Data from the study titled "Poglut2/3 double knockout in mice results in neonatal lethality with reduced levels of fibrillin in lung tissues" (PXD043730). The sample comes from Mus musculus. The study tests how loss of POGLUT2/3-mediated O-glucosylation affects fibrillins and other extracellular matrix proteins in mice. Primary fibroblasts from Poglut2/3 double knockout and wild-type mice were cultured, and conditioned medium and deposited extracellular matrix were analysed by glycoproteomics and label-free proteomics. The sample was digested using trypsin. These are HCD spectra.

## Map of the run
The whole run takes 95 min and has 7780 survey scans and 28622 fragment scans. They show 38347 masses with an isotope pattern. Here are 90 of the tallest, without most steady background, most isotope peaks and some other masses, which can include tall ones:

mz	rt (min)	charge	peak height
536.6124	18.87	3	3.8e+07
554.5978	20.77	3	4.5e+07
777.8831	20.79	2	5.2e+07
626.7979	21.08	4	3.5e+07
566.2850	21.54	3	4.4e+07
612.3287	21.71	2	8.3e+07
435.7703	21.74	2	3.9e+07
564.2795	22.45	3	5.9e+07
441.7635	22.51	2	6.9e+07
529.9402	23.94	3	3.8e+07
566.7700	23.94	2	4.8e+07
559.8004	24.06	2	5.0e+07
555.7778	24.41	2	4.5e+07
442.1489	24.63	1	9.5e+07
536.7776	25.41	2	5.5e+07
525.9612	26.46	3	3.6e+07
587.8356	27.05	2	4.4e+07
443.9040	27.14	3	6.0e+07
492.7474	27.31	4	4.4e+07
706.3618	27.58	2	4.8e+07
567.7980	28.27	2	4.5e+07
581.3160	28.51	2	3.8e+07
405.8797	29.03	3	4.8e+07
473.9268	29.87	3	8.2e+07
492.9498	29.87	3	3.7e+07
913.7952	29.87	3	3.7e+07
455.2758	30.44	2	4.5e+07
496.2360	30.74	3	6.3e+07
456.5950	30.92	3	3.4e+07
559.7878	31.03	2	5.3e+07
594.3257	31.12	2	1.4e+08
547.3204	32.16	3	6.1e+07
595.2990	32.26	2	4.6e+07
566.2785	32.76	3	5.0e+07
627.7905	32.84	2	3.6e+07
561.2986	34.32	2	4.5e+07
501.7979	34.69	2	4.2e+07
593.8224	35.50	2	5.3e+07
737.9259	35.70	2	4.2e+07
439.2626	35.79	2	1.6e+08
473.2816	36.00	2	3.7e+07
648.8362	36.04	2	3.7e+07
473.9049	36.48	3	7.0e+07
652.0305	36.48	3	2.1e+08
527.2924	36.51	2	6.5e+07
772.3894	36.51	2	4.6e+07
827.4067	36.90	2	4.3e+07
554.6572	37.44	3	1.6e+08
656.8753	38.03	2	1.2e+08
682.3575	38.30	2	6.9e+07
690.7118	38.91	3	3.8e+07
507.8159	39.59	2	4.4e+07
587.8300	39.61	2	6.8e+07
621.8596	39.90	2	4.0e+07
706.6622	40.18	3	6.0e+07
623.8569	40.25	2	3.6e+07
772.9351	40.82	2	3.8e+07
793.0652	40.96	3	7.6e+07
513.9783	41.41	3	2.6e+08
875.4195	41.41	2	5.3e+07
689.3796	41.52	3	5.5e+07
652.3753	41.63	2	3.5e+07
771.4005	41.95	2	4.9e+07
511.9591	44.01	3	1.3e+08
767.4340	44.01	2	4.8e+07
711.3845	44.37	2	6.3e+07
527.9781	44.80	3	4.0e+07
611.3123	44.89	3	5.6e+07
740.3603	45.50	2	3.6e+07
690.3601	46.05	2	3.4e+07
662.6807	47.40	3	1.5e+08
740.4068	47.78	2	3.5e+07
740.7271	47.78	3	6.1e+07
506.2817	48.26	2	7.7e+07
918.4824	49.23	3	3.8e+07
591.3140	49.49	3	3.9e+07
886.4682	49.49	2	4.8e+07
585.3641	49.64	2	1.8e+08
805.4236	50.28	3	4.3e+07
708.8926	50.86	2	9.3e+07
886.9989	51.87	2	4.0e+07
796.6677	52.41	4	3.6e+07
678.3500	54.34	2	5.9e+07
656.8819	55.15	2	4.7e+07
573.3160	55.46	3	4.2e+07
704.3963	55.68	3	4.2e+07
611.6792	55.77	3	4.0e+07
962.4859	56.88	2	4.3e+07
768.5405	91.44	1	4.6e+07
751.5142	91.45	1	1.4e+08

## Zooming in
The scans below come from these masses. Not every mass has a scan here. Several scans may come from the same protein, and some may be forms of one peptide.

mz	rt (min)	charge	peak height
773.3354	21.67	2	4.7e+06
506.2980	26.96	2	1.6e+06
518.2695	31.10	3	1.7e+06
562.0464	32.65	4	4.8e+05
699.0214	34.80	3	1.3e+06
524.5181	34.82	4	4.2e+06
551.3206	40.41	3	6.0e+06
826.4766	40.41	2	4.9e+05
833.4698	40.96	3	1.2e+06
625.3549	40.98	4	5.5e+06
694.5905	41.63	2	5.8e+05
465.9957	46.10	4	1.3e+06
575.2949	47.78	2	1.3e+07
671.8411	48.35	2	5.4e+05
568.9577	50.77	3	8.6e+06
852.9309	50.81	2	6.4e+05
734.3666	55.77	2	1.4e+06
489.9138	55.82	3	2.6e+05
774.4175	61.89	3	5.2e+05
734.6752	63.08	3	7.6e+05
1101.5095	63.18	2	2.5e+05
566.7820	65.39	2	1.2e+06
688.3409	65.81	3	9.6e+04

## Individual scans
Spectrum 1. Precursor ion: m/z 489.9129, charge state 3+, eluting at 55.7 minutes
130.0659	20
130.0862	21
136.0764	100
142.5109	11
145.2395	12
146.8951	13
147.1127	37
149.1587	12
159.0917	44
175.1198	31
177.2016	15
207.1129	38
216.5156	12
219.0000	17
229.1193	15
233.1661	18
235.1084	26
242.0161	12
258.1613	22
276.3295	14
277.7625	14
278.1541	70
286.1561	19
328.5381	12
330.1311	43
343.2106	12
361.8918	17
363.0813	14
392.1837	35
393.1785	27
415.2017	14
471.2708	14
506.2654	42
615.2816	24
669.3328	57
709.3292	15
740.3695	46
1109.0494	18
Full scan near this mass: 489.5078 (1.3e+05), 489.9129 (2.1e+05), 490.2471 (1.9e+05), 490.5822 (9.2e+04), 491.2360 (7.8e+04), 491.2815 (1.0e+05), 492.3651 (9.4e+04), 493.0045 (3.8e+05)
Best hit: WVEEAIAYLDMK (high, 99%)
Protein: C-C motif chemokine 7 (Ccl7, Q03366)
Identified fragments:
130.0659	20	unknown
130.0862	21	y1-17
136.0764	100	immonium Y
142.5109	11	unknown
145.2395	12	unknown
146.8951	13	unknown
147.1127	37	y1
149.1587	12	unknown
159.0917	44	immonium W
175.1198	31	unknown
177.2016	15	unknown
207.1129	38	internal AY-28
216.5156	12	unknown
219.0000	17	unknown
229.1193	15	internal VE
233.1661	18	unknown
235.1084	26	internal AY
242.0161	12	unknown
258.1613	22	a2
276.3295	14	unknown
277.7625	14	unknown
278.1541	70	y2
286.1561	19	b2
328.5381	12	unknown
330.1311	43	internal EEA
343.2106	12	unknown
361.8918	17	unknown
363.0813	14	unknown
392.1837	35	internal YLD
393.1785	27	y3
415.2017	14	b3
471.2708	14	unknown
506.2654	42	y4
615.2816	24	b5
669.3328	57	y5
709.3292	15	unknown
740.3695	46	y6
1109.0494	18	unknown

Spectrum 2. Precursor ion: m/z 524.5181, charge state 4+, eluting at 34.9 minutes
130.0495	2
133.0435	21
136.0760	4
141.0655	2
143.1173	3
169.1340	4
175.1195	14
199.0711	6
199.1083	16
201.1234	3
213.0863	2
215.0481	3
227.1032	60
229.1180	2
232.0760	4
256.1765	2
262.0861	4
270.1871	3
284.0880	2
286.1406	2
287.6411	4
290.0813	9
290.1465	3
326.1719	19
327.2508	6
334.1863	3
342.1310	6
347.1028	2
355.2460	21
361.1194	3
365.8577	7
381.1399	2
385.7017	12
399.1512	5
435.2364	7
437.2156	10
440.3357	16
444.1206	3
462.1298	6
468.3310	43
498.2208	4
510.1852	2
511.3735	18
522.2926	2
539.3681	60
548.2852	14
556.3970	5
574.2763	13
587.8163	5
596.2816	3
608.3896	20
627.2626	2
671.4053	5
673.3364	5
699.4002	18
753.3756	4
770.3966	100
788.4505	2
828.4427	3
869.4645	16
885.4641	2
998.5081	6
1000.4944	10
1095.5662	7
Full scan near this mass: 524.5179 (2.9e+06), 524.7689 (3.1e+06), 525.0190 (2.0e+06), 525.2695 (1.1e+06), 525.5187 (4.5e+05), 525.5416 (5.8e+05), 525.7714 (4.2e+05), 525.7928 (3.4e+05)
Best hit: RVVIAC[Carbamidomethyl]EGDPEVPVHFDR (high, 99%)
Protein: Ribonuclease 4 (Rnase4, Q9JJH1)
Identified fragments:
130.0495	2	unknown
133.0435	21	immonium C(cam)
136.0760	4	unknown
141.0655	2	unknown
143.1173	3	unknown
169.1340	4	unknown
175.1195	14	y1
199.0711	6	unknown
199.1083	16	internal PE-28
201.1234	3	internal EV-28
213.0863	2	internal DP
215.0481	3	unknown
227.1032	60	internal PE
229.1180	2	internal EV
232.0760	4	internal AC[Carbamidomethyl]
256.1765	2	b2
262.0861	4	internal C[Carbamidomethyl]E-28
270.1871	3	b5^2
284.0880	2	unknown
286.1406	2	unknown
287.6411	4	y4^2
290.0813	9	internal C[Carbamidomethyl]E
290.1465	3	y2
326.1719	19	internal PEV
327.2508	6	a3
334.1863	3	internal PVH
342.1310	6	internal DPE
347.1028	2	internal C[Carbamidomethyl]EG
355.2460	21	b3
361.1194	3	internal AC[Carbamidomethyl]E
365.8577	7	y9^3
381.1399	2	unknown
385.7017	12	y6^2
399.1512	5	internal EGDP
435.2364	7	y7^2
437.2156	10	y3
440.3357	16	a4
444.1206	3	unknown
462.1298	6	internal C[Carbamidomethyl]EGD
468.3310	43	b4
498.2208	4	unknown
510.1852	2	unknown
511.3735	18	a5
522.2926	2	internal PEVPV
539.3681	60	b5
548.2852	14	y9^2
556.3970	5	unknown
574.2763	13	y4
587.8163	5	unknown
596.2816	3	internal PVHFD
608.3896	20	unknown
627.2626	2	unknown
671.4053	5	a6
673.3364	5	unknown
699.4002	18	b6
753.3756	4	y6-17
770.3966	100	y6
788.4505	2	unknown
828.4427	3	b7
869.4645	16	y7
885.4641	2	b8
998.5081	6	y8
1000.4944	10	b9
1095.5662	7	y9

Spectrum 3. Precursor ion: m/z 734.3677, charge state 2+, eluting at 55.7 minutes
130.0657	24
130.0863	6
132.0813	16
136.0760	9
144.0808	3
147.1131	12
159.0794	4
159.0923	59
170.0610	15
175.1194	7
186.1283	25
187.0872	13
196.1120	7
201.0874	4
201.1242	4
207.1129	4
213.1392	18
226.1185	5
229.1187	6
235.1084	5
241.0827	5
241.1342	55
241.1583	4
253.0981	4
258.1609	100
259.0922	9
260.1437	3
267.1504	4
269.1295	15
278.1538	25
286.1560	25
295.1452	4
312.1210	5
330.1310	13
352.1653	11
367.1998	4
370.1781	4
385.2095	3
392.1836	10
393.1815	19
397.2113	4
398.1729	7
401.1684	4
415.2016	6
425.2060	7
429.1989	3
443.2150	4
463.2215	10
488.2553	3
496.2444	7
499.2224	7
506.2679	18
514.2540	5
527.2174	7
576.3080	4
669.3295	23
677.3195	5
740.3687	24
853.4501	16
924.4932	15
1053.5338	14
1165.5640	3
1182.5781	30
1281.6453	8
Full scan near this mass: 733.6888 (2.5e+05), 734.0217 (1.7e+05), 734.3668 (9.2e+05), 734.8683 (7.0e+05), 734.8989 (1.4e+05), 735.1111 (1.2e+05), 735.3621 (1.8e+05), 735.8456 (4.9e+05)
The same neutral mass as scan 1, at another charge and at about the same time. Recurring here: that scan's b2, b3, y1, y2, y3, y4, y5 and y6.
Best hit: WVEEAIAYLDMK (high, 99%)
Protein: C-C motif chemokine 7 (Ccl7, Q03366)
Identified fragments:
130.0657	24	unknown
130.0863	6	y1-17
132.0813	16	unknown
136.0760	9	immonium Y
144.0808	3	unknown
147.1131	12	y1
159.0794	4	unknown
159.0923	59	immonium W
170.0610	15	unknown
175.1194	7	unknown
186.1283	25	unknown
187.0872	13	unknown
196.1120	7	unknown
201.0874	4	internal EA
201.1242	4	internal VE-28
207.1129	4	internal AY-28
213.1392	18	unknown
226.1185	5	unknown
229.1187	6	internal VE
235.1084	5	internal AY
241.0827	5	internal EE-18
241.1342	55	unknown
241.1583	4	unknown
253.0981	4	unknown
258.1609	100	a2
259.0922	9	internal EE
260.1437	3	y2-18
267.1504	4	unknown
269.1295	15	unknown
278.1538	25	y2
286.1560	25	b2
295.1452	4	unknown
312.1210	5	internal EEA-18
330.1310	13	internal EEA
352.1653	11	unknown
367.1998	4	unknown
370.1781	4	unknown
385.2095	3	internal EAIA
392.1836	10	internal YLD
393.1815	19	y3
397.2113	4	unknown
398.1729	7	unknown
401.1684	4	unknown
415.2016	6	b3
425.2060	7	unknown
429.1989	3	internal VEEA
443.2150	4	internal EEAI
463.2215	10	internal AYLD
488.2553	3	y4-18
496.2444	7	unknown
499.2224	7	unknown
506.2679	18	y4
514.2540	5	unknown
527.2174	7	unknown
576.3080	4	unknown
669.3295	23	y5
677.3195	5	unknown
740.3687	24	y6
853.4501	16	y7
924.4932	15	y8
1053.5338	14	y9
1165.5640	3	unknown
1182.5781	30	y10
1281.6453	8	y11

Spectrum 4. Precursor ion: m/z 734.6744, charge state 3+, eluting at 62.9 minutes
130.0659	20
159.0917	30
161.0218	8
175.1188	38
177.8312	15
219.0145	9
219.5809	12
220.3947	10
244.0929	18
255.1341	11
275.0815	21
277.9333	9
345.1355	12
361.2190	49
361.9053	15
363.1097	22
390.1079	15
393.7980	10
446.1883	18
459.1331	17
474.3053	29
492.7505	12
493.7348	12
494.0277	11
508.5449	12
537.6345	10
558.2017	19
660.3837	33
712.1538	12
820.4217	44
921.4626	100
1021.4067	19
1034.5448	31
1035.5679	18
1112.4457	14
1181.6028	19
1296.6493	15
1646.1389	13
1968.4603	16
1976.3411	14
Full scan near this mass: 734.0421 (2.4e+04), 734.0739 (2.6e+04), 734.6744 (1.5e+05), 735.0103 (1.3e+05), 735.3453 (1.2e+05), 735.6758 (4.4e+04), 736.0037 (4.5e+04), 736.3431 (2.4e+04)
Best hit: NC[Carbamidomethyl]DSVTTQDFLTC[Carbamidomethyl]WLSVR (high, 99%)
Protein: Tripeptidyl-peptidase 1 (Tpp1, O89023)
Identified fragments:
130.0659	20	unknown
159.0917	30	immonium W
161.0218	8	unknown
175.1188	38	y1
177.8312	15	unknown
219.0145	9	unknown
219.5809	12	unknown
220.3947	10	unknown
244.0929	18	internal QD
255.1341	11	unknown
275.0815	21	b2
277.9333	9	unknown
345.1355	12	unknown
361.2190	49	y3
361.9053	15	unknown
363.1097	22	unknown
390.1079	15	b3
393.7980	10	unknown
446.1883	18	internal TTQD
459.1331	17	b4-18
474.3053	29	y4
492.7505	12	unknown
493.7348	12	unknown
494.0277	11	unknown
508.5449	12	unknown
537.6345	10	unknown
558.2017	19	b5-18
660.3837	33	y5
712.1538	12	unknown
820.4217	44	y6
921.4626	100	y7
1021.4067	19	unknown
1034.5448	31	y8
1035.5679	18	unknown
1112.4457	14	unknown
1181.6028	19	y9
1296.6493	15	y10
1646.1389	13	unknown
1968.4603	16	unknown
1976.3411	14	unknown

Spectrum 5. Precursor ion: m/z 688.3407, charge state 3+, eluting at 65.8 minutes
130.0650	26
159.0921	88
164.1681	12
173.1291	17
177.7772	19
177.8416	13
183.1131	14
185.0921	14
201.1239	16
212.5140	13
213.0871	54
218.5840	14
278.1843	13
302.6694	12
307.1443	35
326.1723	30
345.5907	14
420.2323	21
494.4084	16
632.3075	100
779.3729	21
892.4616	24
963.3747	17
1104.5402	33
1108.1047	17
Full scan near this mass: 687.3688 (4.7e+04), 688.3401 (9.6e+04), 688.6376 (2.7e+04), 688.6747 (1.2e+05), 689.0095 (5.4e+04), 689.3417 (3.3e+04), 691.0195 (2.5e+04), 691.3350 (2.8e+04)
Best hit: VTTPSTWWPDLFPDIC[Carbamidomethyl]K (fairly high, 90%)
Protein: 4632419I22Rik protein (Brip1os, Q6NXM5)
Identified fragments:
130.0650	26	unknown
159.0921	88	immonium W
164.1681	12	unknown
173.1291	17	a2
177.7772	19	unknown
177.8416	13	unknown
183.1131	14	b2-18
185.0921	14	internal PS
201.1239	16	b2
212.5140	13	unknown
213.0871	54	internal PD
218.5840	14	unknown
278.1843	13	unknown
302.6694	12	unknown
307.1443	35	y2
326.1723	30	internal PDL
345.5907	14	unknown
420.2323	21	y3
494.4084	16	unknown
632.3075	100	y5
779.3729	21	y6
892.4616	24	y7
963.3747	17	unknown
1104.5402	33	y9
1108.1047	17	unknown

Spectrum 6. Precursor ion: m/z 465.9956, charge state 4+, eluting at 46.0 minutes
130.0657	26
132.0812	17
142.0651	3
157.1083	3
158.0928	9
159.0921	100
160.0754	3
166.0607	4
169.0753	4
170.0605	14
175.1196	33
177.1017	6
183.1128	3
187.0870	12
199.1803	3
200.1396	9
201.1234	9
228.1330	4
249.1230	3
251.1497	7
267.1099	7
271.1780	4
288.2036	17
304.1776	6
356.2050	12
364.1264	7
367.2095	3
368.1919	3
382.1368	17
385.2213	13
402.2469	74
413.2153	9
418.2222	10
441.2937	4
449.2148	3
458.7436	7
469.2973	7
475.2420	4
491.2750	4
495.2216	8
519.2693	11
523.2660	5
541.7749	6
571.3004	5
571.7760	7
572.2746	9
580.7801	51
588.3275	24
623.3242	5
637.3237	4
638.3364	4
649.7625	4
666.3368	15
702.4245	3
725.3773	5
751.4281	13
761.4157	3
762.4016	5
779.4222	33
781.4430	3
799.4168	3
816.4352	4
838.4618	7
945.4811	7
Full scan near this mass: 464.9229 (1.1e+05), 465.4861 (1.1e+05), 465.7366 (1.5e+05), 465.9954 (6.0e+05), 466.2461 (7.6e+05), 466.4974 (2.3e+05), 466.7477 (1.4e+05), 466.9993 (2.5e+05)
Best hit: RFNTFIHEDIWNIR (high, 99%)
Protein: Ribonuclease 4 (Rnase4, Q9JJH1)
Identified fragments:
130.0657	26	unknown
132.0812	17	unknown
142.0651	3	unknown
157.1083	3	y1-18
158.0928	9	y1-17
159.0921	100	immonium W
160.0754	3	unknown
166.0607	4	unknown
169.0753	4	unknown
170.0605	14	unknown
175.1196	33	y1
177.1017	6	unknown
183.1128	3	unknown
187.0870	12	unknown
199.1803	3	unknown
200.1396	9	internal NI-28
201.1234	9	unknown
228.1330	4	internal NI
249.1230	3	internal TF
251.1497	7	internal IH
267.1099	7	internal HE
271.1780	4	y2-17
288.2036	17	y2
304.1776	6	b2
356.2050	12	unknown
364.1264	7	internal HED-18
367.2095	3	unknown
368.1919	3	unknown
382.1368	17	internal HED
385.2213	13	y3-17
402.2469	74	y3
413.2153	9	unknown
418.2222	10	b3
441.2937	4	unknown
449.2148	3	unknown
458.7436	7	b7^2
469.2973	7	unknown
475.2420	4	unknown
491.2750	4	a4
495.2216	8	internal IHED
519.2693	11	b4
523.2660	5	b8^2
541.7749	6	y8^2
571.3004	5	y4-17
571.7760	7	b9-18^2
572.2746	9	b9-18^2 isotope
580.7801	51	b9^2
588.3275	24	y4
623.3242	5	unknown
637.3237	4	b10^2
638.3364	4	unknown
649.7625	4	unknown
666.3368	15	b5
702.4245	3	unknown
725.3773	5	unknown
751.4281	13	a6
761.4157	3	b6-18
762.4016	5	b6-17
779.4222	33	b6
781.4430	3	unknown
799.4168	3	y6-17
816.4352	4	y6
838.4618	7	unknown
945.4811	7	y7

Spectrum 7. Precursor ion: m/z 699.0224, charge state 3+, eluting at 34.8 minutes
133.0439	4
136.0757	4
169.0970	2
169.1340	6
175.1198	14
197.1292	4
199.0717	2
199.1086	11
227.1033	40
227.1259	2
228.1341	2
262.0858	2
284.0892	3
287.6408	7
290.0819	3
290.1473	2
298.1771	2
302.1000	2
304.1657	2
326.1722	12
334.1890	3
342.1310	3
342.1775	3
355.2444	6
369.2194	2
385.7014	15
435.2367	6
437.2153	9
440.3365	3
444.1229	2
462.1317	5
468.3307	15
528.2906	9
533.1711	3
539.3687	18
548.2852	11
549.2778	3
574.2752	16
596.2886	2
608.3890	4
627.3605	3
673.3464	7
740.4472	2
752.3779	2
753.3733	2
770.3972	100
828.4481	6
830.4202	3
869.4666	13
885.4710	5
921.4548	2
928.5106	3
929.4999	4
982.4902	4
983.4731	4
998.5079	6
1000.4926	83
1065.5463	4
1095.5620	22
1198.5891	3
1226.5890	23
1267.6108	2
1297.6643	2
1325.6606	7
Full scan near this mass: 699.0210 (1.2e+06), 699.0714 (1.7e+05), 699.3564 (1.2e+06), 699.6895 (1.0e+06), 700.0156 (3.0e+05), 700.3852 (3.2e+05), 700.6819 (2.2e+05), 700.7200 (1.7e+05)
Same neutral mass as scan 2, in a different charge state and at about the same time. Shared peaks include scan 2's y4^2, y6, y6^2, y7, y7^2, y8, y9 and y9^2.
Best hit: RVVIAC[Carbamidomethyl]EGDPEVPVHFDR (high, 99%)
Protein: Ribonuclease 4 (Rnase4, Q9JJH1)
Identified fragments:
133.0439	4	immonium C(cam)
136.0757	4	unknown
169.0970	2	unknown
169.1340	6	internal VP-28
175.1198	14	y1
197.1292	4	internal VP
199.0717	2	unknown
199.1086	11	internal PE-28
227.1033	40	internal PE
227.1259	2	unknown
228.1341	2	unknown
262.0858	2	internal C[Carbamidomethyl]E-28
284.0892	3	internal EGD-18
287.6408	7	y4^2
290.0819	3	internal C[Carbamidomethyl]E
290.1473	2	y2
298.1771	2	unknown
302.1000	2	internal EGD
304.1657	2	unknown
326.1722	12	internal PEV
334.1890	3	internal PVH
342.1310	3	internal DPE
342.1775	3	unknown
355.2444	6	b3
369.2194	2	unknown
385.7014	15	y6^2
435.2367	6	y7^2
437.2153	9	y3
440.3365	3	a4
444.1229	2	unknown
462.1317	5	internal C[Carbamidomethyl]EGD
468.3307	15	b4
528.2906	9	unknown
533.1711	3	unknown
539.3687	18	b5
548.2852	11	y9^2
549.2778	3	b10^2
574.2752	16	y4
596.2886	2	internal PVHFD
608.3890	4	unknown
627.3605	3	unknown
673.3464	7	y5
740.4472	2	unknown
752.3779	2	unknown
753.3733	2	y6-17
770.3972	100	y6
828.4481	6	b7
830.4202	3	unknown
869.4666	13	y7
885.4710	5	b8
921.4548	2	unknown
928.5106	3	unknown
929.4999	4	unknown
982.4902	4	b9-18
983.4731	4	b9-17
998.5079	6	y8
1000.4926	83	b9
1065.5463	4	unknown
1095.5620	22	y9
1198.5891	3	a11
1226.5890	23	b11
1267.6108	2	y11
1297.6643	2	a12
1325.6606	7	b12

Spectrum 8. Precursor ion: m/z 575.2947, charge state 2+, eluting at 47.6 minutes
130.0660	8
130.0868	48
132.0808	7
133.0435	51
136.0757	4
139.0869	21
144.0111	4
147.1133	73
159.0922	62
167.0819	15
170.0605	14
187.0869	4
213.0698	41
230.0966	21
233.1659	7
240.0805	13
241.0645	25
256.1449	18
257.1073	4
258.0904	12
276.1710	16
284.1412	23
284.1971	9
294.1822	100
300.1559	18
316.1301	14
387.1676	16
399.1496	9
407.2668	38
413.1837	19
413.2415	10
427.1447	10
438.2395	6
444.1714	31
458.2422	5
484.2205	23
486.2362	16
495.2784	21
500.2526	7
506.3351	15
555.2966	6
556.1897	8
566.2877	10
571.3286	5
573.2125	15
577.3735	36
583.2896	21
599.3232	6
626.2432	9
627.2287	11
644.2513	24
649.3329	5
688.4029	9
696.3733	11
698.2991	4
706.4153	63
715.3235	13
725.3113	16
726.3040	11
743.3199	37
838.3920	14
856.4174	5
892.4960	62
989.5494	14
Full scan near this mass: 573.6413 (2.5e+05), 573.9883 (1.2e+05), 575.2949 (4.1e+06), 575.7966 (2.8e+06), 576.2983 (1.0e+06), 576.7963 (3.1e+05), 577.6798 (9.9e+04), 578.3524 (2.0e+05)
Best hit: C[Carbamidomethyl]PWEAVIFK (high, 99%)
Protein: C-C motif chemokine 7 (Ccl7, Q03366)
Identified fragments:
130.0660	8	unknown
130.0868	48	y1-17
132.0808	7	unknown
133.0435	51	a1
136.0757	4	unknown
139.0869	21	unknown
144.0111	4	unknown
147.1133	73	y1
159.0922	62	immonium W
167.0819	15	unknown
170.0605	14	unknown
187.0869	4	unknown
213.0698	41	unknown
230.0966	21	a2
233.1659	7	unknown
240.0805	13	b2-18
241.0645	25	unknown
256.1449	18	internal PW-28
257.1073	4	unknown
258.0904	12	b2
276.1710	16	y2-18
284.1412	23	internal PW
284.1971	9	internal AVI
294.1822	100	y2
300.1559	18	internal EAV
316.1301	14	internal WE
387.1676	16	internal WEA
399.1496	9	unknown
407.2668	38	y3
413.1837	19	internal PWE
413.2415	10	internal EAVI
427.1447	10	unknown
438.2395	6	y7-17^2
444.1714	31	b3
458.2422	5	unknown
484.2205	23	internal PWEA
486.2362	16	internal WEAV
495.2784	21	y8^2
500.2526	7	unknown
506.3351	15	y4
555.2966	6	unknown
556.1897	8	unknown
566.2877	10	precursor-18^2
571.3286	5	unknown
573.2125	15	b4
577.3735	36	y5
583.2896	21	internal PWEAV
599.3232	6	unknown
626.2432	9	b5-18
627.2287	11	unknown
644.2513	24	b5
649.3329	5	unknown
688.4029	9	y6-18
696.3733	11	internal PWEAVI
698.2991	4	unknown
706.4153	63	y6
715.3235	13	a6
725.3113	16	b6-18
726.3040	11	unknown
743.3199	37	b6
838.3920	14	b7-18
856.4174	5	unknown
892.4960	62	y7
989.5494	14	y8

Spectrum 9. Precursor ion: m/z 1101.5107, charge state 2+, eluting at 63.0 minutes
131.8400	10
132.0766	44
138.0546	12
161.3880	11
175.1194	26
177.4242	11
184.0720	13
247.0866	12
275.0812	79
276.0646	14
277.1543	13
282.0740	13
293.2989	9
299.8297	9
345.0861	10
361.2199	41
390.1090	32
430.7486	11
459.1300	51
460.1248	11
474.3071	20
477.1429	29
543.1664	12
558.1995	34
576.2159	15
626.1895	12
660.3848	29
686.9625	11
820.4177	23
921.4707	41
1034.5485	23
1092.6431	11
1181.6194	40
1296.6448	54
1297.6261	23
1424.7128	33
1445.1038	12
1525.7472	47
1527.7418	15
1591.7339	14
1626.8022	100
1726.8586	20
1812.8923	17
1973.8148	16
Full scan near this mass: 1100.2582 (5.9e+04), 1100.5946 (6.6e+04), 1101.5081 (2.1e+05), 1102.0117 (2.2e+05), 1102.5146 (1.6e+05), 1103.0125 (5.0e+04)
Same neutral mass as scan 4, in a different charge state and at about the same time. Recurring here: that scan's y3, y4, y5, y6, y7, y8, y9 and y10.
Best hit: NC[Carbamidomethyl]DSVTTQDFLTC[Carbamidomethyl]WLSVR (high, 99%)
Protein: Tripeptidyl-peptidase 1 (Tpp1, O89023)
Identified fragments:
131.8400	10	unknown
132.0766	44	unknown
138.0546	12	unknown
161.3880	11	unknown
175.1194	26	y1
177.4242	11	unknown
184.0720	13	unknown
247.0866	12	a2
275.0812	79	b2
276.0646	14	internal C[Carbamidomethyl]D
277.1543	13	unknown
282.0740	13	unknown
293.2989	9	unknown
299.8297	9	unknown
345.0861	10	unknown
361.2199	41	y3
390.1090	32	b3
430.7486	11	unknown
459.1300	51	b4-18
460.1248	11	unknown
474.3071	20	y4
477.1429	29	b4
543.1664	12	unknown
558.1995	34	b5-18
576.2159	15	b5
626.1895	12	unknown
660.3848	29	y5
686.9625	11	unknown
820.4177	23	y6
921.4707	41	y7
1034.5485	23	y8
1092.6431	11	unknown
1181.6194	40	y9
1296.6448	54	y10
1297.6261	23	unknown
1424.7128	33	y11
1445.1038	12	unknown
1525.7472	47	y12
1527.7418	15	unknown
1591.7339	14	unknown
1626.8022	100	y13
1726.8586	20	unknown
1812.8923	17	y15
1973.8148	16	unknown

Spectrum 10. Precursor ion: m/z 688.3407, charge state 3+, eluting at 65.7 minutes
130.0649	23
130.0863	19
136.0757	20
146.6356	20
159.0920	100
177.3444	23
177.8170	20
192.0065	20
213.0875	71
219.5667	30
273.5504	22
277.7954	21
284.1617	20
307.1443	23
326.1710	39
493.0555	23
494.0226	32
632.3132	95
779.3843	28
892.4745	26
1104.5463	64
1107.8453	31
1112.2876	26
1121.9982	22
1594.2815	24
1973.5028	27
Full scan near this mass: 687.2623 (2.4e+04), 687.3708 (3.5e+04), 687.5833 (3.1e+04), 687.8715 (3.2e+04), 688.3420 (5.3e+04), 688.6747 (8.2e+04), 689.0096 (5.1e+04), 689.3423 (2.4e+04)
The same precursor as scan 5 and at about the same time. Recurring here: scan 5's y2, y5, y6, y7 and y9.
Best hit: VTTPSTWWPDLFPDIC[Carbamidomethyl]K (fairly high, 90%)
Protein: 4632419I22Rik protein (Brip1os, Q6NXM5)
Identified fragments:
130.0649	23	unknown
130.0863	19	y1-17
136.0757	20	unknown
146.6356	20	unknown
159.0920	100	immonium W
177.3444	23	unknown
177.8170	20	unknown
192.0065	20	unknown
213.0875	71	internal PD
219.5667	30	unknown
273.5504	22	unknown
277.7954	21	unknown
284.1617	20	b3-18
307.1443	23	y2
326.1710	39	unknown
493.0555	23	unknown
494.0226	32	unknown
632.3132	95	y5
779.3843	28	y6
892.4745	26	y7
1104.5463	64	y9
1107.8453	31	unknown
1112.2876	26	unknown
1121.9982	22	unknown
1594.2815	24	unknown
1973.5028	27	unknown

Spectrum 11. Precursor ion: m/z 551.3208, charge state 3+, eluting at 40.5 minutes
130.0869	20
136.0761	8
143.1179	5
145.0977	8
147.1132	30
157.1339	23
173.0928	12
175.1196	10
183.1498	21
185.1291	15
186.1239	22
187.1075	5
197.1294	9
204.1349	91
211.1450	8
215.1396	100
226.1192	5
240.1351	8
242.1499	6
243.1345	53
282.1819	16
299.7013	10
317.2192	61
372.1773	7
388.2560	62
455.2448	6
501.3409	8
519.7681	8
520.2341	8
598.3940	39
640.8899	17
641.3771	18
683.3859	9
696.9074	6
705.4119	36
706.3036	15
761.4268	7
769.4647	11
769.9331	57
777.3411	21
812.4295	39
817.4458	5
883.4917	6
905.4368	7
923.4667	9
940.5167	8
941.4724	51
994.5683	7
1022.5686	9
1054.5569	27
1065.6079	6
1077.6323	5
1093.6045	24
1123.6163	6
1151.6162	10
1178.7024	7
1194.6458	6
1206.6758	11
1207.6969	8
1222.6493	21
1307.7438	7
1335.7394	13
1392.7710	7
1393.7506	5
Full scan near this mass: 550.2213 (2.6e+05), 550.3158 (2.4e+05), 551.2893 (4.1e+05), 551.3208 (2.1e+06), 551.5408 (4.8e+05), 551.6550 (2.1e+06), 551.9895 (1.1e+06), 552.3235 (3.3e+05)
Best hit: IEEIRLEGNPIALGK (high, 99%)
Protein: Mimecan (Ogn, Q62000)
Identified fragments:
130.0869	20	y1-17
136.0761	8	unknown
143.1179	5	unknown
145.0977	8	unknown
147.1132	30	y1
157.1339	23	unknown
173.0928	12	unknown
175.1196	10	unknown
183.1498	21	internal PI-28
185.1291	15	unknown
186.1239	22	y2-18
187.1075	5	y2-17
197.1294	9	unknown
204.1349	91	y2
211.1450	8	internal PI
215.1396	100	a2
226.1192	5	unknown
240.1351	8	unknown
242.1499	6	internal ALG
243.1345	53	b2
282.1819	16	internal PIA
299.7013	10	y6^2
317.2192	61	y3
372.1773	7	b3
388.2560	62	y4
455.2448	6	unknown
501.3409	8	y5
519.7681	8	unknown
520.2341	8	unknown
598.3940	39	y6
640.8899	17	y12^2
641.3771	18	unknown
683.3859	9	unknown
696.9074	6	unknown
705.4119	36	y13^2
706.3036	15	unknown
761.4268	7	y14-17^2
769.4647	11	y8
769.9331	57	y14^2
777.3411	21	unknown
812.4295	39	unknown
817.4458	5	unknown
883.4917	6	b7
905.4368	7	unknown
923.4667	9	unknown
940.5167	8	b8
941.4724	51	unknown
994.5683	7	y10-17
1022.5686	9	unknown
1054.5569	27	b9
1065.6079	6	unknown
1077.6323	5	unknown
1093.6045	24	unknown
1123.6163	6	a10
1151.6162	10	b10
1178.7024	7	unknown
1194.6458	6	unknown
1206.6758	11	unknown
1207.6969	8	unknown
1222.6493	21	unknown
1307.7438	7	a12
1335.7394	13	b12
1392.7710	7	unknown
1393.7506	5	unknown
Probably mixed in: LATALQKLEEAEKAADESER (4+, m/z 551.29): y1 175.1196, b2 185.1291, y4 520.2341, y6 706.3036, y7 777.3411, y8 905.4368

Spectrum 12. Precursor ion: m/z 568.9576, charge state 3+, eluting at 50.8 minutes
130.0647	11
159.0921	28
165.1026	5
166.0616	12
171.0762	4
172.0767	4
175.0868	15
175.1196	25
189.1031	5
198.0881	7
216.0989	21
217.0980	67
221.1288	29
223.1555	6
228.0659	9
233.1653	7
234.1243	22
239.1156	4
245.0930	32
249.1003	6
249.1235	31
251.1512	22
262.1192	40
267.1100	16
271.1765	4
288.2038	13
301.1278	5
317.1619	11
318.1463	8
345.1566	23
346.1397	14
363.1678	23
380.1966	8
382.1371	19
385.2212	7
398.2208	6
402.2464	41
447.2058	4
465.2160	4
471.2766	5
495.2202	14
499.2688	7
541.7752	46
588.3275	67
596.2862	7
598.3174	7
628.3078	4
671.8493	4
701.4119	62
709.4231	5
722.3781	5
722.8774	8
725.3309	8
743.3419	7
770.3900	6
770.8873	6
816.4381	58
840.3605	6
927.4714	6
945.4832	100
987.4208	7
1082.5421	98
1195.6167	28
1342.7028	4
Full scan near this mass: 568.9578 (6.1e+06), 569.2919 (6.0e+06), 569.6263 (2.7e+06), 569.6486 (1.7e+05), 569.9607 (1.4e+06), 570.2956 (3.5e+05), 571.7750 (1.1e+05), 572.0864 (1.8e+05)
Compared with scan 6, the neutral mass is about 156.10 Da lighter. The peaks in common include scan 6's y1, y2, y3, y4, y6, y7 and y8^2. Shifted by that mass: that scan's b3 to 262.1192 (b2 here), b4 to 363.1678 (b3 here).
Best hit: FNTFIHEDIWNIR (high, 99%)
Protein: Ribonuclease 4 (Rnase4, Q9JJH1)
Identified fragments:
130.0647	11	unknown
159.0921	28	immonium W
165.1026	5	unknown
166.0616	12	unknown
171.0762	4	unknown
172.0767	4	unknown
175.0868	15	unknown
175.1196	25	y1
189.1031	5	unknown
198.0881	7	internal NT-18
216.0989	21	internal NT
217.0980	67	unknown
221.1288	29	internal TF-28
223.1555	6	internal IH-28
228.0659	9	unknown
233.1653	7	unknown
234.1243	22	a2
239.1156	4	internal HE-28
245.0930	32	b2-17
249.1003	6	internal HE-18
249.1235	31	internal TF
251.1512	22	internal IH
262.1192	40	b2
267.1100	16	internal HE
271.1765	4	y2-17
288.2038	13	y2
301.1278	5	internal WN
317.1619	11	unknown
318.1463	8	unknown
345.1566	23	b3-18
346.1397	14	b3-17
363.1678	23	b3
380.1966	8	internal IHE
382.1371	19	internal HED
385.2212	7	y3-17
398.2208	6	internal FIH
402.2464	41	y3
447.2058	4	unknown
465.2160	4	unknown
471.2766	5	unknown
495.2202	14	internal IHED
499.2688	7	internal TFIH
541.7752	46	y8^2
588.3275	67	y4
596.2862	7	unknown
598.3174	7	y9^2
628.3078	4	unknown
671.8493	4	y10^2
701.4119	62	y5
709.4231	5	unknown
722.3781	5	y11^2
722.8774	8	y11^2 isotope
725.3309	8	unknown
743.3419	7	unknown
770.3900	6	y12-18^2
770.8873	6	y12-17^2
816.4381	58	y6
840.3605	6	unknown
927.4714	6	y7-18
945.4832	100	y7
987.4208	7	b8-17
1082.5421	98	y8
1195.6167	28	y9
1342.7028	4	y10

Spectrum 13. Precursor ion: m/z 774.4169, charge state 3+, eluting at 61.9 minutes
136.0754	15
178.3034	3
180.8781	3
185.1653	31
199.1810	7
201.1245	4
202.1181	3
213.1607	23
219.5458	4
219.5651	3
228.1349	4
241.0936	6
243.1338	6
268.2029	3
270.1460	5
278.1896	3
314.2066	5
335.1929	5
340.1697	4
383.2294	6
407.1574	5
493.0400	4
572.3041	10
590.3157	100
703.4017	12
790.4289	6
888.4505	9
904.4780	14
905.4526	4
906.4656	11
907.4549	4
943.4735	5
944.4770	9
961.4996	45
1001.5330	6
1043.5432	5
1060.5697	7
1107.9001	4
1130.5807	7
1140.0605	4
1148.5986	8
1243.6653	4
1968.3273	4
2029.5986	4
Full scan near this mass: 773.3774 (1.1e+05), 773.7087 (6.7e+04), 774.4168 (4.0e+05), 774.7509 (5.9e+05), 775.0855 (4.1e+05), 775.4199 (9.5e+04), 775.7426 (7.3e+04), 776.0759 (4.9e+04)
Best hit: VLTSVDQYLELVGNSLPGTTSK (high, 99%)
Protein: Protein Niban 2 (Niban2, Q8R1F1)
Identified fragments:
136.0754	15	immonium Y
178.3034	3	unknown
180.8781	3	unknown
185.1653	31	a2
199.1810	7	unknown
201.1245	4	internal SL
202.1181	3	unknown
213.1607	23	b2
219.5458	4	unknown
219.5651	3	unknown
228.1349	4	unknown
241.0936	6	unknown
243.1338	6	internal LE
268.2029	3	unknown
270.1460	5	unknown
278.1896	3	unknown
314.2066	5	b3
335.1929	5	y3
340.1697	4	unknown
383.2294	6	b4-18
407.1574	5	internal DQY
493.0400	4	unknown
572.3041	10	y6-18
590.3157	100	y6
703.4017	12	y7
790.4289	6	y8
888.4505	9	b8-18
904.4780	14	y9
905.4526	4	unknown
906.4656	11	b8
907.4549	4	unknown
943.4735	5	unknown
944.4770	9	y10-17
961.4996	45	y10
1001.5330	6	b9-18
1043.5432	5	y11-17
1060.5697	7	y11
1107.9001	4	unknown
1130.5807	7	b10-18
1140.0605	4	unknown
1148.5986	8	b10
1243.6653	4	b11-18
1968.3273	4	unknown
2029.5986	4	unknown

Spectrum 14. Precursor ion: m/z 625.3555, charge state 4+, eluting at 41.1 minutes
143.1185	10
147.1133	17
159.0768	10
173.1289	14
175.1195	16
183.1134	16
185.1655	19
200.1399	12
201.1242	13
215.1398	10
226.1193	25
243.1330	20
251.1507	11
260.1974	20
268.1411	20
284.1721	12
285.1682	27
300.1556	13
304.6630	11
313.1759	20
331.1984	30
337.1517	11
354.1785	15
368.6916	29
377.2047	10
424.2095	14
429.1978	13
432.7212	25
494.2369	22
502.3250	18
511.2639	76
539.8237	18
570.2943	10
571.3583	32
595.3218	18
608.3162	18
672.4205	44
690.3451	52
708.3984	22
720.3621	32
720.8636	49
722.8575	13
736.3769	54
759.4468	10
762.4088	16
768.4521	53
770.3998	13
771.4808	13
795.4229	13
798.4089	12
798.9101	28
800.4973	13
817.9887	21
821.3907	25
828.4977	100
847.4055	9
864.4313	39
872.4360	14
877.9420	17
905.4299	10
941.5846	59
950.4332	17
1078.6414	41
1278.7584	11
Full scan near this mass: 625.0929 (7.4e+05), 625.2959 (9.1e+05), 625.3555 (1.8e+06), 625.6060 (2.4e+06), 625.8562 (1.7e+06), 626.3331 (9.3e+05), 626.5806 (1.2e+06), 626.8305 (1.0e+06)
Best hit: QRPEPQQVGTVSLHLGVTPSVLR (high, 98%)
Protein: Tripeptidyl-peptidase 1 (Tpp1, O89023)
Identified fragments:
143.1185	10	unknown
147.1133	17	unknown
159.0768	10	internal GT
173.1289	14	internal TV-28
175.1195	16	y1
183.1134	16	internal TV-18
185.1655	19	unknown
200.1399	12	unknown
201.1242	13	internal TV
215.1398	10	unknown
226.1193	25	internal PQ
243.1330	20	unknown
251.1507	11	internal LH
260.1974	20	unknown
268.1411	20	b2-17
284.1721	12	unknown
285.1682	27	b2
300.1556	13	unknown
304.6630	11	b5^2
313.1759	20	unknown
331.1984	30	unknown
337.1517	11	unknown
354.1785	15	internal PQQ
368.6916	29	b6^2
377.2047	10	unknown
424.2095	14	b7-17^2
429.1978	13	unknown
432.7212	25	b7^2
494.2369	22	b4-17
502.3250	18	unknown
511.2639	76	b4
539.8237	18	y10^2
570.2943	10	unknown
571.3583	32	y5
595.3218	18	unknown
608.3162	18	b5
672.4205	44	unknown
690.3451	52	unknown
708.3984	22	unknown
720.3621	32	unknown
720.8636	49	unknown
722.8575	13	unknown
736.3769	54	b6
759.4468	10	y15-18^2
762.4088	16	unknown
768.4521	53	y15^2
770.3998	13	unknown
771.4808	13	y7
795.4229	13	unknown
798.4089	12	unknown
798.9101	28	unknown
800.4973	13	unknown
817.9887	21	y16^2
821.3907	25	unknown
828.4977	100	y8
847.4055	9	b7-17
864.4313	39	b7
872.4360	14	unknown
877.9420	17	unknown
905.4299	10	unknown
941.5846	59	y9
950.4332	17	unknown
1078.6414	41	y10
1278.7584	11	y12

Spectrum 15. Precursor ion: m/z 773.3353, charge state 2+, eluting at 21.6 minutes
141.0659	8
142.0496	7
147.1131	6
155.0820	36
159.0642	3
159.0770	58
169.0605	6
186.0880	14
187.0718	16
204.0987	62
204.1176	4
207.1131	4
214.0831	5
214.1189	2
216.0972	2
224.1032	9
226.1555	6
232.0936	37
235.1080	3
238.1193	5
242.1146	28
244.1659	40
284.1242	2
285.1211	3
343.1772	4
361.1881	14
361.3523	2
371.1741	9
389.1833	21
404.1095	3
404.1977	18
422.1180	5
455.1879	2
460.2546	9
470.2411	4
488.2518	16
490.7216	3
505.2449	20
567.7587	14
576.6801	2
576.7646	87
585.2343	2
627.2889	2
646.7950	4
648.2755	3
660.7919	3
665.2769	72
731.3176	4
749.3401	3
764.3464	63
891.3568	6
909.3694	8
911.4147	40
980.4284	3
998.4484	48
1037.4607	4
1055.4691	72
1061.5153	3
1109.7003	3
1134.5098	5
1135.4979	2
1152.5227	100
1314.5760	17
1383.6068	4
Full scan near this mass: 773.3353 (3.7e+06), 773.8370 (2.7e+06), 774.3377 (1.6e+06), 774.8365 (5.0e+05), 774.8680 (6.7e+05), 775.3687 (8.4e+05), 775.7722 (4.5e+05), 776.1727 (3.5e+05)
Best hit: none found

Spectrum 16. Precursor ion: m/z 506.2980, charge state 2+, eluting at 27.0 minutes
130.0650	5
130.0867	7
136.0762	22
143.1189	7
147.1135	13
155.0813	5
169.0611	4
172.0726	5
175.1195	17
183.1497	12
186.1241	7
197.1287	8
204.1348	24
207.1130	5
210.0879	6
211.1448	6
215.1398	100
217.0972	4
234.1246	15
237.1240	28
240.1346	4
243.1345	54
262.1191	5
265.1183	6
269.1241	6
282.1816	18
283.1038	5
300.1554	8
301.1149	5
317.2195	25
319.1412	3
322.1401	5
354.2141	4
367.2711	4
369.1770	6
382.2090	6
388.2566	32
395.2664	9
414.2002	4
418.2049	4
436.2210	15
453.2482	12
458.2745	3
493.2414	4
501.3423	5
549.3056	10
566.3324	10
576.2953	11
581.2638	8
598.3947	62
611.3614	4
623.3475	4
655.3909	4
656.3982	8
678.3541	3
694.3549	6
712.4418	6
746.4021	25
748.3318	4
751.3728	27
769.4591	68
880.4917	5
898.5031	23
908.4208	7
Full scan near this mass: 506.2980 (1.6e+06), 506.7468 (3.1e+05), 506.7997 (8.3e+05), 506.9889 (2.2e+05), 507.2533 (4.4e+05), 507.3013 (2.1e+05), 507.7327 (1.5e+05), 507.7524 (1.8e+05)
Relative to scan 11, this peptide measures about 640.36 Da lighter. Shared peaks include scan 11's b2, y1, y2, y3, y4, y5, y6 and y8. Moved by the same mass: scan 11's b8 to 300.1554 (b3 here), b9 to 414.2002 (b4 here).
Best hit: LEGNPIALGK (high, 99%)
Protein: Mimecan (Ogn, Q62000)
Identified fragments:
130.0650	5	unknown
130.0867	7	y1-17
136.0762	22	unknown
143.1189	7	unknown
147.1135	13	y1
155.0813	5	unknown
169.0611	4	unknown
172.0726	5	internal GN
175.1195	17	unknown
183.1497	12	internal PI-28
186.1241	7	y2-18
197.1287	8	unknown
204.1348	24	y2
207.1130	5	unknown
210.0879	6	unknown
211.1448	6	internal PI
215.1398	100	a2
217.0972	4	unknown
234.1246	15	unknown
237.1240	28	unknown
240.1346	4	unknown
243.1345	54	b2
262.1191	5	unknown
265.1183	6	unknown
269.1241	6	internal GNP
282.1816	18	internal PIA
283.1038	5	internal EGN-18
300.1554	8	b3
301.1149	5	internal EGN
317.2195	25	y3
319.1412	3	unknown
322.1401	5	unknown
354.2141	4	unknown
367.2711	4	unknown
369.1770	6	unknown
382.2090	6	internal GNPI
388.2566	32	y4
395.2664	9	internal PIAL
414.2002	4	b4
418.2049	4	unknown
436.2210	15	unknown
453.2482	12	unknown
458.2745	3	unknown
493.2414	4	b5-18
501.3423	5	y5
549.3056	10	unknown
566.3324	10	unknown
576.2953	11	unknown
581.2638	8	unknown
598.3947	62	y6
611.3614	4	unknown
623.3475	4	unknown
655.3909	4	unknown
656.3982	8	unknown
678.3541	3	b7-17
694.3549	6	unknown
712.4418	6	y7
746.4021	25	unknown
748.3318	4	unknown
751.3728	27	unknown
769.4591	68	y8
880.4917	5	y9-18
898.5031	23	y9
908.4208	7	unknown

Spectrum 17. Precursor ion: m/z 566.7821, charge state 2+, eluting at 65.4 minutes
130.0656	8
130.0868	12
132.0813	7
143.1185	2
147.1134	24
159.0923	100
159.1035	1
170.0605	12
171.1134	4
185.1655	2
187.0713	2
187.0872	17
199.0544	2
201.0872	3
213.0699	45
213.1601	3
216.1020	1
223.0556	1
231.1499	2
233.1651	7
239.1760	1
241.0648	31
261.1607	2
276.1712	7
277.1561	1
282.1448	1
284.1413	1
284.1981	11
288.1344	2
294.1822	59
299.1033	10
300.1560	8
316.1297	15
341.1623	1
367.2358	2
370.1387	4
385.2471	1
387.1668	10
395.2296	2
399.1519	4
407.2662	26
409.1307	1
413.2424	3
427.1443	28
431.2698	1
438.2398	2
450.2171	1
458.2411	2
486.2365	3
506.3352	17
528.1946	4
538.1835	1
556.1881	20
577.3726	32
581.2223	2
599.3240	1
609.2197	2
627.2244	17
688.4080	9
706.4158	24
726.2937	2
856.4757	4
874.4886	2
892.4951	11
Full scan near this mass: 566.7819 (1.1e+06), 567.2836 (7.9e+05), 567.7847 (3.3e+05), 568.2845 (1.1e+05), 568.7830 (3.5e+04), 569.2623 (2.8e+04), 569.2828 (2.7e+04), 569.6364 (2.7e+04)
Relative to scan 8, the neutral mass is about 17.03 Da lighter. Shared peaks include that scan's y1, y2, y3, y4, y5, y6 and y7. Shifted by that mass: scan 8's b2 to 241.0648, b3 to 427.1443, b4 to 556.1881, b5 to 627.2244, b6 to 726.2937.
Best hit: C[Pyro-carbamidomethyl]PWEAVIFK (medium, 75%)
Protein: C-C motif chemokine 7 (Ccl7, Q03366), if the peptide is right
Identified fragments:
130.0656	8	unknown
130.0868	12	y1-17
132.0813	7	unknown
143.1185	2	internal AV-28
147.1134	24	y1
159.0923	100	immonium W
159.1035	1	unknown
170.0605	12	unknown
171.1134	4	internal AV
185.1655	2	internal VI-28
187.0713	2	unknown
187.0872	17	unknown
199.0544	2	unknown
201.0872	3	internal EA
213.0699	45	a2
213.1601	3	internal VI
216.1020	1	unknown
223.0556	1	b2-18
231.1499	2	unknown
233.1651	7	internal IF-28
239.1760	1	unknown
241.0648	31	b2
261.1607	2	internal IF
276.1712	7	y2-18
277.1561	1	y2-17
282.1448	1	internal EAV-18
284.1413	1	internal PW
284.1981	11	internal AVI
288.1344	2	internal WE-28
294.1822	59	y2
299.1033	10	unknown
300.1560	8	internal EAV
316.1297	15	internal WE
341.1623	1	unknown
367.2358	2	unknown
370.1387	4	unknown
385.2471	1	unknown
387.1668	10	internal WEA
395.2296	2	unknown
399.1519	4	a3
407.2662	26	y3
409.1307	1	b3-18
413.2424	3	internal EAVI
427.1443	28	b3
431.2698	1	internal AVIF
438.2398	2	y7-17^2
450.2171	1	unknown
458.2411	2	unknown
486.2365	3	internal WEAV
506.3352	17	y4
528.1946	4	a4
538.1835	1	unknown
556.1881	20	b4
577.3726	32	y5
581.2223	2	unknown
599.3240	1	unknown
609.2197	2	b5-18
627.2244	17	b5
688.4080	9	y6-18
706.4158	24	y6
726.2937	2	b6
856.4757	4	unknown
874.4886	2	y7-18
892.4951	11	y7

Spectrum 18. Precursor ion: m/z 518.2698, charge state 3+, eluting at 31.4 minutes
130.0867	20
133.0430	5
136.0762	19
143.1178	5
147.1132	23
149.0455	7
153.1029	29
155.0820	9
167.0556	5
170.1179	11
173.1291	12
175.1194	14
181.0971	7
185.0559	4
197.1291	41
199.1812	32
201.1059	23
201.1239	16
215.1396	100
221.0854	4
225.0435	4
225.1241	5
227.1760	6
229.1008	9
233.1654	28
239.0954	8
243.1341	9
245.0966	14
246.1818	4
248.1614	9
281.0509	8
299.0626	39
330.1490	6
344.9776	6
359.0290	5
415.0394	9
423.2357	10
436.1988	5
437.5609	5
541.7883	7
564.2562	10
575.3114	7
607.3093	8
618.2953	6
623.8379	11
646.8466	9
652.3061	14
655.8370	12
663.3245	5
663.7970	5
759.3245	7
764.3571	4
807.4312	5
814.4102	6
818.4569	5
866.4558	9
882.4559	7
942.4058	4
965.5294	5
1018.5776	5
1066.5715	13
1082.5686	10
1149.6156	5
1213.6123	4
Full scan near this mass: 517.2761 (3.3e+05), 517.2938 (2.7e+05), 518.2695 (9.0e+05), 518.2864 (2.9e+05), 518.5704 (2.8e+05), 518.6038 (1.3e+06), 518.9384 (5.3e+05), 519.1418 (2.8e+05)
Best hit: EIPMTVYRPAM[Oxidation]TK (low, 55%); alternatively EIPM[Oxidation]TVYRPAMTK (low, 40%)
Protein: Isoform 2 of Periostin (Postn, Q62009-2) (or a close relative)
Identified fragments under the best match:
130.0867	20	y1-17
133.0430	5	unknown
136.0762	19	immonium Y
143.1178	5	unknown
147.1132	23	y1
149.0455	7	unknown
153.1029	29	unknown
155.0820	9	unknown
167.0556	5	unknown
170.1179	11	unknown
173.1291	12	unknown
175.1194	14	unknown
181.0971	7	unknown
185.0559	4	unknown
197.1291	41	unknown
199.1812	32	unknown
201.1059	23	unknown
201.1239	16	unknown
215.1396	100	a2
221.0854	4	unknown
225.0435	4	unknown
225.1241	5	b2-18
227.1760	6	unknown
229.1008	9	unknown
233.1654	28	unknown
239.0954	8	unknown
243.1341	9	b2
245.0966	14	unknown
246.1818	4	unknown
248.1614	9	y2
281.0509	8	unknown
299.0626	39	unknown
330.1490	6	internal PMT
344.9776	6	unknown
359.0290	5	unknown
415.0394	9	unknown
423.2357	10	unknown
436.1988	5	unknown
437.5609	5	y11^3
541.7883	7	y9^2
564.2562	10	unknown
575.3114	7	y10-64^2
607.3093	8	y10^2
618.2953	6	unknown
623.8379	11	y11-64^2
646.8466	9	unknown
652.3061	14	unknown
655.8370	12	y11^2
663.3245	5	unknown
663.7970	5	unknown
759.3245	7	unknown
764.3571	4	unknown
807.4312	5	unknown
814.4102	6	unknown
818.4569	5	y7-64
866.4558	9	unknown
882.4559	7	y7
942.4058	4	unknown
965.5294	5	unknown
1018.5776	5	y9-64
1066.5715	13	unknown
1082.5686	10	y9
1149.6156	5	y10-64
1213.6123	4	y10

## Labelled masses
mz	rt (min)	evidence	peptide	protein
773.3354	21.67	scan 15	unlabelled	-
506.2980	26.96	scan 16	LEGNPIALGK	Ogn
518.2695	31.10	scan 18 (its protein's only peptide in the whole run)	EIPMTVYRPAM[Oxidation]TK (site uncertain)	Postn (or a close relative) (rests on one peptide)
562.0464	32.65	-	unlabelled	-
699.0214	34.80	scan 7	RVVIAC[Carbamidomethyl]EGDPEVPVHFDR	Rnase4
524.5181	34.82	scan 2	RVVIAC[Carbamidomethyl]EGDPEVPVHFDR	Rnase4
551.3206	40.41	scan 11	IEEIRLEGNPIALGK	Ogn
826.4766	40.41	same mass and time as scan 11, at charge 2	IEEIRLEGNPIALGK	Ogn
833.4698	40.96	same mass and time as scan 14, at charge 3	QRPEPQQVGTVSLHLGVTPSVLR	Tpp1
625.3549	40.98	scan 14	QRPEPQQVGTVSLHLGVTPSVLR	Tpp1
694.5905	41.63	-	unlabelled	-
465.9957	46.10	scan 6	RFNTFIHEDIWNIR	Rnase4
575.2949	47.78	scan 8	C[Carbamidomethyl]PWEAVIFK	Ccl7
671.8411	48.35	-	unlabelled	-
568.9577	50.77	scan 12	FNTFIHEDIWNIR	Rnase4
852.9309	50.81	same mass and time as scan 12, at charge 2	FNTFIHEDIWNIR	Rnase4
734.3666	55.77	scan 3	WVEEAIAYLDMK	Ccl7
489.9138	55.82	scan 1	WVEEAIAYLDMK	Ccl7
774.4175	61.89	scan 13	VLTSVDQYLELVGNSLPGTTSK	Niban2
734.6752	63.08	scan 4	NC[Carbamidomethyl]DSVTTQDFLTC[Carbamidomethyl]WLSVR	Tpp1
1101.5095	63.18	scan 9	NC[Carbamidomethyl]DSVTTQDFLTC[Carbamidomethyl]WLSVR	Tpp1
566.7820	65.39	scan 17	C[Pyro-carbamidomethyl]PWEAVIFK (uncertain)	Ccl7, if the peptide is right
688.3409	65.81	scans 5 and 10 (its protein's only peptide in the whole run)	VTTPSTWWPDLFPDIC[Carbamidomethyl]K	Brip1os (rests on one peptide)

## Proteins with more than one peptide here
- Scans 1, 3 and 8: 2 peptides of C-C motif chemokine 7 (Ccl7, Q03366). These scans cover residues 57-65 and 80-91 of its 97 residues. Scan 17 may belong here too.
- Scans 2, 6, 7 and 12: 3 peptides of Ribonuclease 4 (Rnase4, Q9JJH1). These scans cover residues 70-83 and 131-148 of its 148 residues.
- Scans 4, 9 and 14: 2 peptides of Tripeptidyl-peptidase 1 (Tpp1, O89023). These scans cover residues 110-127 and 183-205 of its 562 residues.
- Scans 11 and 16: 2 peptides of Mimecan (Ogn, Q62000). These scans cover residues 267-281 of its 298 residues.